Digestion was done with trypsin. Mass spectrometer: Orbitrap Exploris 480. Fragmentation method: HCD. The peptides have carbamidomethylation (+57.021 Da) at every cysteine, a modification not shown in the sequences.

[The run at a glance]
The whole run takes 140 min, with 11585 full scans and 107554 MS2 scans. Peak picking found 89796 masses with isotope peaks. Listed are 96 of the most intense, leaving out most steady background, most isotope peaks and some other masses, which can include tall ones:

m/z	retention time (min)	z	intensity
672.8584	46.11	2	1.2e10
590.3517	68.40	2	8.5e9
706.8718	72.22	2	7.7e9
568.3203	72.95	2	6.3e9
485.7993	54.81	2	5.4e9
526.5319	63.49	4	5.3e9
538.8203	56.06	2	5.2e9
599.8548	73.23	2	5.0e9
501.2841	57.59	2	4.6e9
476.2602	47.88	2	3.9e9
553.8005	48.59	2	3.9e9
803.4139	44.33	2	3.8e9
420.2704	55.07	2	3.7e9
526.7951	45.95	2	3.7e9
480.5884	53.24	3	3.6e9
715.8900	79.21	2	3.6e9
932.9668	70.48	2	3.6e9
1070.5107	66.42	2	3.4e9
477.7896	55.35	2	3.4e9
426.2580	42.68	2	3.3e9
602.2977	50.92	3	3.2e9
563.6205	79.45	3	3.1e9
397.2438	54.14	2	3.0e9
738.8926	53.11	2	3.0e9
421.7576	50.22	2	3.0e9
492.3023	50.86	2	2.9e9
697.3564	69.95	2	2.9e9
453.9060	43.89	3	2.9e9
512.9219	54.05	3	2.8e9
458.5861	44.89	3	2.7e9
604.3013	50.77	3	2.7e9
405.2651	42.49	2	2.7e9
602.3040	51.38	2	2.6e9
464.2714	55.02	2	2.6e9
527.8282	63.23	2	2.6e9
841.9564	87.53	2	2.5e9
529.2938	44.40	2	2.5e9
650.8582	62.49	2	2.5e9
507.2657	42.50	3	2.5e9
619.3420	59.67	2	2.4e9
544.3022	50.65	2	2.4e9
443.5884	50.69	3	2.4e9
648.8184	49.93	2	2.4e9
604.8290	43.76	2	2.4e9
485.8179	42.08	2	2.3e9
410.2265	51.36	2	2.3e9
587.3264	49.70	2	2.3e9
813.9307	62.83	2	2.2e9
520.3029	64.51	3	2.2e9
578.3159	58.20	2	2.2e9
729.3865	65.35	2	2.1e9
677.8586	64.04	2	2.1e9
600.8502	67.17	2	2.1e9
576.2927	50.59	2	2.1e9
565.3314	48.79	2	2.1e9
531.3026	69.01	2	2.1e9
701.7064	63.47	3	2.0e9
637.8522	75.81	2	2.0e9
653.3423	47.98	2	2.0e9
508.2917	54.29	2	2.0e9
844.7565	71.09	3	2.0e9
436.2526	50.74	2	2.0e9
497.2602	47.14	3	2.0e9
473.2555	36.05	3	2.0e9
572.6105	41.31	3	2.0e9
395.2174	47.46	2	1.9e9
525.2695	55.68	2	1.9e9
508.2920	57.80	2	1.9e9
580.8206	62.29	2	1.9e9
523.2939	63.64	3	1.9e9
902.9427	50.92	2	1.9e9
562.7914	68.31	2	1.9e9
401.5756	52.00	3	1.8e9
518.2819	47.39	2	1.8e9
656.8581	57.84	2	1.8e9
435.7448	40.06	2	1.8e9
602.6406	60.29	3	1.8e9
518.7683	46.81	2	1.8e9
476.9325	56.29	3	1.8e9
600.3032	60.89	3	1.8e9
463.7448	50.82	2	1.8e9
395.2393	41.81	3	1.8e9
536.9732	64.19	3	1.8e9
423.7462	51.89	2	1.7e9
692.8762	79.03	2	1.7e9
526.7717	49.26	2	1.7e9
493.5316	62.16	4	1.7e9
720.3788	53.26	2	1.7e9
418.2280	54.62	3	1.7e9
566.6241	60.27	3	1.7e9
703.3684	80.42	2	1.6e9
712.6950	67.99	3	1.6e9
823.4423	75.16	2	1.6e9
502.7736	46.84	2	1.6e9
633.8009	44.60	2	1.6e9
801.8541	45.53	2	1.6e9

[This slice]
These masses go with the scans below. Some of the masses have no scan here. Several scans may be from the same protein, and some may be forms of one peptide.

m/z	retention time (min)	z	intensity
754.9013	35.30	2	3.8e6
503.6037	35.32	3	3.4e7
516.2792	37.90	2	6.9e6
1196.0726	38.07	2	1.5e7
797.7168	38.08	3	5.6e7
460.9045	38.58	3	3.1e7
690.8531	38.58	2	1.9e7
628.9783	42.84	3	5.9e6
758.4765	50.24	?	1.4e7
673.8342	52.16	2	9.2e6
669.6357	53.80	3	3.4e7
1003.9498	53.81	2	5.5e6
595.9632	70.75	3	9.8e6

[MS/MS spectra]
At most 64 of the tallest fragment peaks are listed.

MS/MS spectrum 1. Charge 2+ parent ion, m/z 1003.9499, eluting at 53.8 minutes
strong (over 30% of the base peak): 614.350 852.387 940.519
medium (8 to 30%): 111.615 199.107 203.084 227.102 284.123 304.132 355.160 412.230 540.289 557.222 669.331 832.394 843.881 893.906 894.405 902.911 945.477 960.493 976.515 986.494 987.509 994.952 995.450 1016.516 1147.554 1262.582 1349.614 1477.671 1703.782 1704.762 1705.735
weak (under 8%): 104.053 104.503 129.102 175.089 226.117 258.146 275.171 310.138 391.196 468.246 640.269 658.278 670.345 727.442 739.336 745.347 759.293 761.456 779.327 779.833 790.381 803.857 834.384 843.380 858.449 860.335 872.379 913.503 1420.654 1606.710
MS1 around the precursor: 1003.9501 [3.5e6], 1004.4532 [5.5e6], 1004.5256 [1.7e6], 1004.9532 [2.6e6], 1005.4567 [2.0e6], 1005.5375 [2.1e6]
Peak annotations:
m/z 275.171: y2 +QK
m/z 412.230: y3 +H
m/z 540.289: y4 +Q
m/z 669.331: y5 +E
m/z 832.394: y6 +Y
m/z 945.477: y7 +L
m/z 1016.516: y8 +A
m/z 1147.554: y9 +M
m/z 1262.582: y10 +D
m/z 1349.614: y11 +S
m/z 1420.654: y12 +A
m/z 1477.671: y13 +G
m/z 739.336: y13++
m/z 1606.710: y14 +E
m/z 803.857: y14++
m/z 852.387: y15++ +P
m/z 902.911: y16++ +T
m/z 203.084: b2 +MA
m/z 304.132: b3 +T
m/z 129.102: y1-H2O
m/z 258.146: y2-NH3
m/z 843.380: y15-H2O++
m/z 843.881: y15-NH3++
m/z 893.906: y16-H2O++
m/z 894.405: y16-NH3++
m/z 640.269: b7-H2O
m/z 175.089: a2
m/z 994.952: precursor-H2O++
m/z 199.107: internal TP
m/z 227.102: internal PE
m/z 284.123: internal PEG
m/z 355.160: internal PEGA
m/z 557.222: internal PEGASD
m/z 104.053: imm(M)
m/z 995.450: precursor-H2O++ iso1
Sequence: MATPEGASDMALYEQHQK
P(correct): 99%
Source protein: Probable ATP-binding protein YbiT (DWZ32_11085, A0AB37MD97, Bacteroides intestinalis)

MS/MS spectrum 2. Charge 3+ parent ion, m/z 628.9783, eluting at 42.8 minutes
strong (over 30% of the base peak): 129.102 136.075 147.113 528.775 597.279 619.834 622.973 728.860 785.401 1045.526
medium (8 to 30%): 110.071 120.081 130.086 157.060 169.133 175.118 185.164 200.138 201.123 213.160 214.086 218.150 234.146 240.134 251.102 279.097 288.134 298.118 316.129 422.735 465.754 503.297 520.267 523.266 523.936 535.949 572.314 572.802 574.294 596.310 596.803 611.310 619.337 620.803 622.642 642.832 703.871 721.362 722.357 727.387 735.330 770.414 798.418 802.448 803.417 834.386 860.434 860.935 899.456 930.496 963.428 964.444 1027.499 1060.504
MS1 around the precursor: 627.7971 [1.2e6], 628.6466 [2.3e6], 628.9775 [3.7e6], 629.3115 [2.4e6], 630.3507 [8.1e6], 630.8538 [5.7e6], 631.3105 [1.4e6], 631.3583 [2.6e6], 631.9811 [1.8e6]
Peak annotations:
m/z 175.118: y1 +R
m/z 503.297: y4 +SIQ
m/z 727.387: y6 +SH
m/z 798.418: y7 +A
m/z 899.456: y8 +T
m/z 642.832: y11++ +EKQ
m/z 728.860: y13++ +GD
m/z 785.401: y14++ +I
m/z 523.936: y14+++
m/z 316.129: b2 +EW
m/z 735.330: b13++
m/z 298.118: b2-H2O
m/z 288.134: a2
m/z 622.973: precursor-H2O+++
m/z 110.071: imm(H)
Sequence: EWIGDEKQTASHSIQR
P(correct): 99%
Source protein: DNA mismatch repair protein MutS (mutS_1, A0A6N2RBJ6, Bacteroides intestinalis)

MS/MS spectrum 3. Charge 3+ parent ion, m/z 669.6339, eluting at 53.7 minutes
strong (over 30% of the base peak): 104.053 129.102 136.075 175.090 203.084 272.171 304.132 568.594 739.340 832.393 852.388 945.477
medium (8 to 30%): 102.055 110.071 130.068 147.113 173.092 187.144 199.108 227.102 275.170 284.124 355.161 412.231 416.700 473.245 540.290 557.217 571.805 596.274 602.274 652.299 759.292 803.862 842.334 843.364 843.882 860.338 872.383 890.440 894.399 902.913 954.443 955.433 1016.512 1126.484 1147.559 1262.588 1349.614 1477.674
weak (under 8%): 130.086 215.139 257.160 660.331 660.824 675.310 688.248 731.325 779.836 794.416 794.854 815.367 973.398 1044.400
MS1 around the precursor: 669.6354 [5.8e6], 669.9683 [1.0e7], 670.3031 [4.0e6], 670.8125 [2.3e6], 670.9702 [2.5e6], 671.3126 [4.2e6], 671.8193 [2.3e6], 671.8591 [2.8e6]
The same neutral mass as scan 1, in a different charge state and at about the same time. Shared peaks include that scan's y9, y10, y11, y13, y13++, y14++, y15++ and y16++.
Peak annotations:
m/z 147.113: y1 +K
m/z 275.170: y2 +Q
m/z 412.231: y3 +H
m/z 540.290: y4 +Q
m/z 832.393: y6 +YE
m/z 416.700: y6++
m/z 945.477: y7 +L
m/z 473.245: y7++
m/z 1016.512: y8 +A
m/z 1147.559: y9 +M
m/z 1262.588: y10 +D
m/z 1349.614: y11 +S
m/z 675.310: y11++
m/z 1477.674: y13 +GA
m/z 739.340: y13++
m/z 803.862: y14++ +E
m/z 852.388: y15++ +P
m/z 568.594: y15+++
m/z 902.913: y16++ +T
m/z 602.274: y16+++
m/z 203.084: b2 +MA
m/z 304.132: b3 +T
m/z 860.338: b9
m/z 129.102: y1-H2O
m/z 130.086: y1-NH3
m/z 257.160: y2-H2O
m/z 652.299: y5-NH3
m/z 815.367: y6-NH3
m/z 794.854: y14-H2O++
m/z 843.882: y15-NH3++
m/z 894.399: y16-NH3++
m/z 842.334: b9-H2O
m/z 175.090: a2
m/z 173.092: internal AT
m/z 199.108: internal TP
m/z 227.102: internal PE
m/z 284.124: internal PEG
m/z 355.161: internal PEGA
m/z 557.217: internal PEGASD
m/z 102.055: imm(E)
m/z 104.053: imm(M)
m/z 110.071: imm(H)
m/z 136.075: imm(Y)
Sequence: MATPEGASDMALYEQHQK
P(correct): 99%
Source protein: Probable ATP-binding protein YbiT (DWZ32_11085, A0AB37MD97, Bacteroides intestinalis)

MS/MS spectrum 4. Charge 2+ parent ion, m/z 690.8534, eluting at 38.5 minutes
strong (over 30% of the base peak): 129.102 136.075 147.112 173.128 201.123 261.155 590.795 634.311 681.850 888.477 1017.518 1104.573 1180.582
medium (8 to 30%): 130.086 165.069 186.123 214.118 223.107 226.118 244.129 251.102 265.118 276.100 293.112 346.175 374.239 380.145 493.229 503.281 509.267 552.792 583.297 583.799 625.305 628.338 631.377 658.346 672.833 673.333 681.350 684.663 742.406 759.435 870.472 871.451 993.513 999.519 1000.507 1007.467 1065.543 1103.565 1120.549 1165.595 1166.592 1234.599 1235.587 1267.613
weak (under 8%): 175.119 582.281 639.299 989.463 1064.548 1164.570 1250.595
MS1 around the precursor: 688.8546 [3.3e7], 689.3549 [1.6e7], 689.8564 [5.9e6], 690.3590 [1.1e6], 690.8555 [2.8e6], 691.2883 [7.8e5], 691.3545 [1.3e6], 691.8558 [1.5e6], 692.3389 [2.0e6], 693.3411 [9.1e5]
Peak annotations:
m/z 147.112: y1 +K
m/z 261.155: y2 +N
m/z 374.239: y3 +L
m/z 503.281: y4 +E
m/z 631.377: y5 +K
m/z 759.435: y6 +Q
m/z 888.477: y7 +E
m/z 1017.518: y8 +E
m/z 509.267: y8++
m/z 1180.582: y9 +Y
m/z 590.795: y9++
m/z 1267.613: y10 +S
m/z 634.311: y10++
m/z 201.123: b2 +LS
m/z 493.229: b4 +YE
m/z 1007.467: b8
m/z 1120.549: b9 +L
m/z 1234.599: b10 +N
m/z 129.102: y1-H2O
m/z 130.086: y1-NH3
m/z 244.129: y2-NH3
m/z 742.406: y6-NH3
m/z 870.472: y7-H2O
m/z 871.451: y7-NH3
m/z 582.281: y9-NH3++
m/z 1250.595: y10-NH3
m/z 625.305: y10-H2O++
m/z 346.175: b3-H2O
m/z 989.463: b8-H2O
m/z 173.128: a2
m/z 681.850: precursor-H2O++
m/z 223.107: internal SY-CO
m/z 251.102: internal SY
m/z 265.118: internal YE-CO
m/z 293.112: internal YE
m/z 380.145: internal SYE
m/z 136.075: imm(Y)
Sequence: LSYEEQKELNK
P(correct): 99%
Source protein: Probable ATP-binding protein YbiT (DWZ32_11085, A0AB37MD97, Bacteroides intestinalis)

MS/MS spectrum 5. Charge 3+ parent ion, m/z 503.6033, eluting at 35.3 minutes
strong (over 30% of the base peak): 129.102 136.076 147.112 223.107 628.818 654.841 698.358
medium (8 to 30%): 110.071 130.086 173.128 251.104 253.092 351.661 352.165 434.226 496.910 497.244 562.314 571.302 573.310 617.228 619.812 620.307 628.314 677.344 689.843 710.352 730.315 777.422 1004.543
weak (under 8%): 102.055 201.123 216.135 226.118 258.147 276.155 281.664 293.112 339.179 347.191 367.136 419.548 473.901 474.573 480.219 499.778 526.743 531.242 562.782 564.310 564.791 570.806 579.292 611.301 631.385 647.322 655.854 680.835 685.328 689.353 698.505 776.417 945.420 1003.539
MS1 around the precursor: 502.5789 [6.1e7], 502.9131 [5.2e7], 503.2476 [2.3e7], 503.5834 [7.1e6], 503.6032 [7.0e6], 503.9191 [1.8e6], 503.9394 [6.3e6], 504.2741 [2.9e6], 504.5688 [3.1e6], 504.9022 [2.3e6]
Against scan 4, this peptide measures about 128.10 Da heavier. Recurring here: scan 4's b2 and y1. Moved by the same mass, divided by the ion's charge: that scan's y8++ to 573.310 (y9++ here), y9++ to 654.841 (y10++ here), y10++ to 698.358 (y11++ here).
Peak annotations:
m/z 147.112: y1 +K
m/z 573.310: y9++
m/z 654.841: y10++ +Y
m/z 698.358: y11++ +S
m/z 201.123: b2 +LS
m/z 129.102: y1-H2O
m/z 130.086: y1-NH3
m/z 564.310: y9-H2O++
m/z 689.353: y11-H2O++
m/z 689.843: y11-NH3++
m/z 173.128: a2
m/z 102.055: imm(E)
m/z 136.076: imm(Y)
Sequence: LSYEEQKELNKK
P(correct): 90%
Source protein: Probable ATP-binding protein YbiT (DWZ32_11085, A0AB37MD97, Bacteroides intestinalis)
Probable second peptide in the scan: SYDHNLVDKSAEK, charge 3, m/z 502.58; its peaks: b2 251.104, y2 276.155, y3 347.191, y4 434.226, y5 562.314, b5 617.228, y6 677.344, b6 730.315, y7 776.417, y9 1003.539

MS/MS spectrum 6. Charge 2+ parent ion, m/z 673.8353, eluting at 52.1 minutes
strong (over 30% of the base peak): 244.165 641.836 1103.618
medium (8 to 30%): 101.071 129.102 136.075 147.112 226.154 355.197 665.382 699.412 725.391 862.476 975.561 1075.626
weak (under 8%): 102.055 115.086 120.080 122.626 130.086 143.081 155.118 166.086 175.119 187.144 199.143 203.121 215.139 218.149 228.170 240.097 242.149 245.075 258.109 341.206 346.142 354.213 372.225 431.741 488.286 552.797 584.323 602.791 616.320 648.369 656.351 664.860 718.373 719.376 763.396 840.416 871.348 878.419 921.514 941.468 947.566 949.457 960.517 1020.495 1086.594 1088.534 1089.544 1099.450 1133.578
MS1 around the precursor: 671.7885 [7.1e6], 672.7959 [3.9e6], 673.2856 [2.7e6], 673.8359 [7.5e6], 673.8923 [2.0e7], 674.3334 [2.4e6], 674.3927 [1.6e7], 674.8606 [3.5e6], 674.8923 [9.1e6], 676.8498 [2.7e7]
Peak annotations:
m/z 147.112: y1 +K
m/z 218.149: y2 +A
m/z 960.517: y8
m/z 1089.544: y9 +E
m/z 602.791: y10++ +D
m/z 143.081: b2 +AA
m/z 258.109: b3 +D
m/z 129.102: y1-H2O
m/z 130.086: y1-NH3
m/z 699.412: y6-NH3
m/z 240.097: b3-H2O
m/z 115.086: a2
m/z 102.055: imm(E)
Sequence: AADEDELKAWAK
P(correct): 90%
Source protein: DNA mismatch repair protein MutS (mutS_1, A0A6N2RBJ6, Bacteroides intestinalis)
Probable second peptide in the scan: EQFTDPNEPIR, charge 2, m/z 673.32; its peaks: y1 175.119, y6 725.391, y7 840.416, y8 941.468, y9 1088.534

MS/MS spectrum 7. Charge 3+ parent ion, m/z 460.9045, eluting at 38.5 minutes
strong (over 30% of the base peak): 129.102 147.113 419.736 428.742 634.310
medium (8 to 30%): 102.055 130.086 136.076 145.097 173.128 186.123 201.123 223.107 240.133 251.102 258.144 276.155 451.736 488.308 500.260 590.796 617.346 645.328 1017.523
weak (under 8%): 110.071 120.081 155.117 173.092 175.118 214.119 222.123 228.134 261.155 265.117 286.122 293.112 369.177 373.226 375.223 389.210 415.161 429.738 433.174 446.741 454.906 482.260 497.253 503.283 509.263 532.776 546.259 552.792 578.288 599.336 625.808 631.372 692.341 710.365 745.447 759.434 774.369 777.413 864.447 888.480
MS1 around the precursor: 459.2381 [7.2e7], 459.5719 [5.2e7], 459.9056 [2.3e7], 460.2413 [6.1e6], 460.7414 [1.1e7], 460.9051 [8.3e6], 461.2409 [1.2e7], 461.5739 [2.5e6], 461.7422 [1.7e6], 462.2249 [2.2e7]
Same neutral mass as scan 4, at another charge and at about the same time. Shared peaks include scan 4's y4, y5, y6, y7, y8, y8++, y9++ and y10++.
Peak annotations:
m/z 147.113: y1 +K
m/z 261.155: y2 +N
m/z 503.283: y4 +EL
m/z 631.372: y5 +K
m/z 759.434: y6 +Q
m/z 888.480: y7 +E
m/z 1017.523: y8 +E
m/z 509.263: y8++
m/z 590.796: y9++ +Y
m/z 634.310: y10++ +S
m/z 201.123: b2 +LS
m/z 129.102: y1-H2O
m/z 130.086: y1-NH3
m/z 500.260: y8-H2O++
m/z 173.128: a2
m/z 454.906: precursor-H2O+++
m/z 102.055: imm(E)
m/z 136.076: imm(Y)
Sequence: LSYEEQKELNK
P(correct): 99%
Source protein: Probable ATP-binding protein YbiT (DWZ32_11085, A0AB37MD97, Bacteroides intestinalis)

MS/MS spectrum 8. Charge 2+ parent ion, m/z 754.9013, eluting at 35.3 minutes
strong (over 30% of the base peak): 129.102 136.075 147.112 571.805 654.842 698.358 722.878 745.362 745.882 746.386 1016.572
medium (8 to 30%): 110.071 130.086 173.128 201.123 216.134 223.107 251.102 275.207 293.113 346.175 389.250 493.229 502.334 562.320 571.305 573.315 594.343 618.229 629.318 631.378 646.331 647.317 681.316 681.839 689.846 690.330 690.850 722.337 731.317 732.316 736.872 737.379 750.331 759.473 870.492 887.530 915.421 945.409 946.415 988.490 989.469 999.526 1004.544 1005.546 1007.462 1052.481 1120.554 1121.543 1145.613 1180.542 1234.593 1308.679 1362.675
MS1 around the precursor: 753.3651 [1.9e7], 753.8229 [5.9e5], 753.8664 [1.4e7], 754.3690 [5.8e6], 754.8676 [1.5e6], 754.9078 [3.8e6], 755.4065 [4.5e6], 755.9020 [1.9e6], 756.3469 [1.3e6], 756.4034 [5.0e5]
Same neutral mass as scan 5, at another charge and at about the same time. Shared peaks include that scan's b2, y1, y9++, y10++ and y11++.
Peak annotations:
m/z 147.112: y1 +K
m/z 275.207: y2 +K
m/z 389.250: y3 +N
m/z 502.334: y4 +L
m/z 631.378: y5 +E
m/z 759.473: y6 +K
m/z 887.530: y7 +Q
m/z 1016.572: y8 +E
m/z 1145.613: y9 +E
m/z 573.315: y9++
m/z 1308.679: y10 +Y
m/z 654.842: y10++
m/z 698.358: y11++ +S
m/z 201.123: b2 +LS
m/z 493.229: b4 +YE
m/z 750.331: b6 +EQ
m/z 1007.462: b8 +KE
m/z 1120.554: b9 +L
m/z 1234.593: b10 +N
m/z 1362.675: b11 +K
m/z 129.102: y1-H2O
m/z 130.086: y1-NH3
m/z 646.331: y10-NH3++
m/z 689.846: y11-NH3++
m/z 346.175: b3-H2O
m/z 732.316: b6-H2O
m/z 173.128: a2
m/z 722.337: a6
m/z 746.386: precursor-NH3++
m/z 223.107: internal SY-CO
m/z 251.102: internal SY
m/z 293.113: internal YE
m/z 136.075: imm(Y)
Sequence: LSYEEQKELNKK
P(correct): 99%
Source protein: Probable ATP-binding protein YbiT (DWZ32_11085, A0AB37MD97, Bacteroides intestinalis)

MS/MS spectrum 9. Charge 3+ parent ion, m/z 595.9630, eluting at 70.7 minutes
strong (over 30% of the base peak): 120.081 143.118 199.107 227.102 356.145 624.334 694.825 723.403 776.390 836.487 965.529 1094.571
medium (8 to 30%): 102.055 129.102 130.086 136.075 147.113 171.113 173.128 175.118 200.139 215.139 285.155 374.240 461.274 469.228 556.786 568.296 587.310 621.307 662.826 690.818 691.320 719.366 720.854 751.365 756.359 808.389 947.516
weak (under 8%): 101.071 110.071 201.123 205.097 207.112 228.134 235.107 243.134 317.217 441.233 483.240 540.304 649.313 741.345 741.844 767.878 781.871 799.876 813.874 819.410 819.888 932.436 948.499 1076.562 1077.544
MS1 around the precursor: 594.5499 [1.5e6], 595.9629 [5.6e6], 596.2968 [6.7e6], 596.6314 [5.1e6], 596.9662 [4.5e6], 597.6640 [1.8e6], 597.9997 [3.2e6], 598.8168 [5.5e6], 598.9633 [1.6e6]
Peak annotations: none made
Sequence: unknown

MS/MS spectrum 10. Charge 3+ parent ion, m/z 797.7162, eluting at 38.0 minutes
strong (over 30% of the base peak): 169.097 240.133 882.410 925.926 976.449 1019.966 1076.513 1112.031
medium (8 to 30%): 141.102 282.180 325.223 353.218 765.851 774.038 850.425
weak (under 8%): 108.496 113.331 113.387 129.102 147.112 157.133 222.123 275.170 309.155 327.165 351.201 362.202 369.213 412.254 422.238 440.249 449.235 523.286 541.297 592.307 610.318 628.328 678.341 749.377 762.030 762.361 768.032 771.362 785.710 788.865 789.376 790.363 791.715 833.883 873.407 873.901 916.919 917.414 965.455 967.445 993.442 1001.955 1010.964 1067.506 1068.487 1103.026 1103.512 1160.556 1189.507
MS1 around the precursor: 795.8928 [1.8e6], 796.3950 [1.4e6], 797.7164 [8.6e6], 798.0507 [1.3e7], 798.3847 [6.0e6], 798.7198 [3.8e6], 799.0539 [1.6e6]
Peak annotations:
m/z 147.112: y1 +K
m/z 275.170: y3 +GA
m/z 362.202: y4 +S
m/z 449.235: y5 +S
m/z 678.341: y7 +TQ
m/z 749.377: y8 +A
m/z 850.425: y9 +T
m/z 965.455: y10 +D
m/z 790.363: y16++
m/z 833.883: y17++ +S
m/z 882.410: y18++ +P
m/z 925.926: y19++ +S
m/z 976.449: y20++ +T
m/z 1019.966: y21++ +S
m/z 1076.513: y22++ +L
m/z 1112.031: y23++ +A
m/z 1160.556: y24++ +P
m/z 774.038: y24+++
m/z 169.097: b2 +AP
m/z 240.133: b3 +A
m/z 353.218: b4 +L
m/z 440.249: b5 +S
m/z 541.297: b6 +T
m/z 628.328: b7 +S
m/z 771.362: b16++
m/z 129.102: y1-H2O
m/z 873.407: y18-H2O++
m/z 873.901: y18-NH3++
m/z 916.919: y19-H2O++
m/z 917.414: y19-NH3++
m/z 967.445: y20-H2O++
m/z 1010.964: y21-H2O++
m/z 1067.506: y22-H2O++
m/z 1103.026: y23-H2O++
m/z 1103.512: y23-NH3++
m/z 222.123: b3-H2O
m/z 422.238: b5-H2O
m/z 523.286: b6-H2O
m/z 610.318: b7-H2O
m/z 762.361: b16-H2O++
m/z 141.102: a2
m/z 325.223: a4
m/z 412.254: a5
m/z 791.715: precursor-H2O+++
m/z 282.180: internal PAL
m/z 369.213: internal PALS
Sequence: APALSTSPSGGRENTDTATQSSGAK
P(correct): 99%
Source protein: Probable ATP-binding protein YbiT (DWZ32_11085, A0AB37MD97, Bacteroides intestinalis)

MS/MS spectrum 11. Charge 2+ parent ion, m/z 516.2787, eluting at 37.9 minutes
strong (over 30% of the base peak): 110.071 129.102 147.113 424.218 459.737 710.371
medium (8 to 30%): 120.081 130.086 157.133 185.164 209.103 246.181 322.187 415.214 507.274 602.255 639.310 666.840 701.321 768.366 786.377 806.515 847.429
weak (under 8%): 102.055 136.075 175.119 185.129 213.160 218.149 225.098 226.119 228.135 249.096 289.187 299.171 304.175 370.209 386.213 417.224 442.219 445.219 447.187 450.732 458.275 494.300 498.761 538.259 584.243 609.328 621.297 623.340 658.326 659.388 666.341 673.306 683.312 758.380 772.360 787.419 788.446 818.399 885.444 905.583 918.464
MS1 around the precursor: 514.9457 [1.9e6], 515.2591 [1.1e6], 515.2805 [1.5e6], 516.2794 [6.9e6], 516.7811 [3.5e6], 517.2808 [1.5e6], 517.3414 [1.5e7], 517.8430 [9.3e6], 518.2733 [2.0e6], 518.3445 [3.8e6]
Peak annotations:
m/z 147.113: y1 +K
m/z 246.181: y2 +V
m/z 494.300: y4 +TF
m/z 623.340: y5 +E
m/z 710.371: y6 +S
m/z 847.429: y7 +H
m/z 424.218: y7++
m/z 918.464: y8 +A
m/z 459.737: y8++
m/z 185.129: b2 +LA
m/z 322.187: b3 +H
m/z 538.259: b5 +SE
m/z 639.310: b6 +T
m/z 786.377: b7 +F
m/z 885.444: b8 +V
m/z 129.102: y1-H2O
m/z 130.086: y1-NH3
m/z 415.214: y7-H2O++
m/z 450.732: y8-H2O++
m/z 304.175: b3-H2O
m/z 621.297: b6-H2O
m/z 768.366: b7-H2O
m/z 157.133: a2
m/z 758.380: a7
m/z 507.274: precursor-H2O++
m/z 209.103: internal AH
m/z 225.098: internal HS
m/z 102.055: imm(E)
m/z 110.071: imm(H)
m/z 120.081: imm(F)
Sequence: LAHSETFVK
P(correct): 99%
Source protein: HipA-like kinase domain-containing protein (BILFYP9_00630, A0A6N2RKA4, Bacteroides intestinalis)

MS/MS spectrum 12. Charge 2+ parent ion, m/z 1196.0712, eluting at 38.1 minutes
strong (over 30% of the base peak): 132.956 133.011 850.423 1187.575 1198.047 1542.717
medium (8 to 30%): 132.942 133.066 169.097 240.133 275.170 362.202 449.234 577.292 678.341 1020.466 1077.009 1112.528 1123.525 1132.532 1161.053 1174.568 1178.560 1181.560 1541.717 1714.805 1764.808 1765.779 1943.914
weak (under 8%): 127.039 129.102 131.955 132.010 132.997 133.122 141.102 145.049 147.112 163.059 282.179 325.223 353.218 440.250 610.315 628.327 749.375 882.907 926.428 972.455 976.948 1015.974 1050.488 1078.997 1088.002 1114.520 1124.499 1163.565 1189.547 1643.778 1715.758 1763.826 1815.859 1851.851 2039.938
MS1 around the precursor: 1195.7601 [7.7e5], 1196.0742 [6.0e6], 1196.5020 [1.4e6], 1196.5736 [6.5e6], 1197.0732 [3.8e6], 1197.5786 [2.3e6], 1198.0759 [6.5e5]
Same neutral mass as scan 10, at another charge and at about the same time. Recurring here: that scan's b7, y1, y3, y4, y5, y7, y8 and y9.
Peak annotations:
m/z 147.112: y1 +K
m/z 275.170: y3 +GA
m/z 362.202: y4 +S
m/z 449.234: y5 +S
m/z 577.292: y6 +Q
m/z 678.341: y7 +T
m/z 749.375: y8 +A
m/z 850.423: y9 +T
m/z 169.097: b2 +AP
m/z 240.133: b3 +A
m/z 353.218: b4 +L
m/z 440.250: b5 +S
m/z 628.327: b7 +TS
m/z 1541.717: b16
m/z 129.102: y1-H2O
m/z 610.315: b7-H2O
m/z 141.102: a2
m/z 325.223: a4
m/z 282.179: internal PAL
Sequence: APALSTSPSGGRENTDTATQSSGAK
P(correct): 99%
Source protein: Probable ATP-binding protein YbiT (DWZ32_11085, A0AB37MD97, Bacteroides intestinalis)

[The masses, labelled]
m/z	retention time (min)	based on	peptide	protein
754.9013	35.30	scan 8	LSYEEQKELNKK	Probable ATP-binding protein YbiT (A0AB37MD97)
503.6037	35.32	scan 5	LSYEEQKELNKK	Probable ATP-binding protein YbiT (A0AB37MD97)
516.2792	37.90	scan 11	LAHSETFVK	HipA-like kinase domain-containing protein (A0A6N2RKA4)
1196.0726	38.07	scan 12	APALSTSPSGGRENTDTATQSSGAK	Probable ATP-binding protein YbiT (A0AB37MD97)
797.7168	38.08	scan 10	APALSTSPSGGRENTDTATQSSGAK	Probable ATP-binding protein YbiT (A0AB37MD97)
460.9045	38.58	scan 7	LSYEEQKELNK	Probable ATP-binding protein YbiT (A0AB37MD97)
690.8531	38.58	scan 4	LSYEEQKELNK	Probable ATP-binding protein YbiT (A0AB37MD97)
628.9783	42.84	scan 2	EWIGDEKQTASHSIQR	DNA mismatch repair protein MutS (A0A6N2RBJ6)
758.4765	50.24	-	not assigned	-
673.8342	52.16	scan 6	AADEDELKAWAK	DNA mismatch repair protein MutS (A0A6N2RBJ6)
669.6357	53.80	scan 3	MATPEGASDMALYEQHQK	Probable ATP-binding protein YbiT (A0AB37MD97)
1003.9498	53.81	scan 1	MATPEGASDMALYEQHQK	Probable ATP-binding protein YbiT (A0AB37MD97)
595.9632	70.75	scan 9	not assigned	-

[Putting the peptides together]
- Scans 1, 3, 4, 5, 7, 8, 10 and 12: 4 peptides of Probable ATP-binding protein YbiT (DWZ32_11085, A0AB37MD97, Bacteroides intestinalis). These scans cover residues 545-581 and 610-627 of its 653 residues.
- Scans 2 and 6: 2 peptides of DNA mismatch repair protein MutS (mutS_1, A0A6N2RBJ6, Bacteroides intestinalis). These scans cover residues 193-204 and 300-315 of its 603 residues.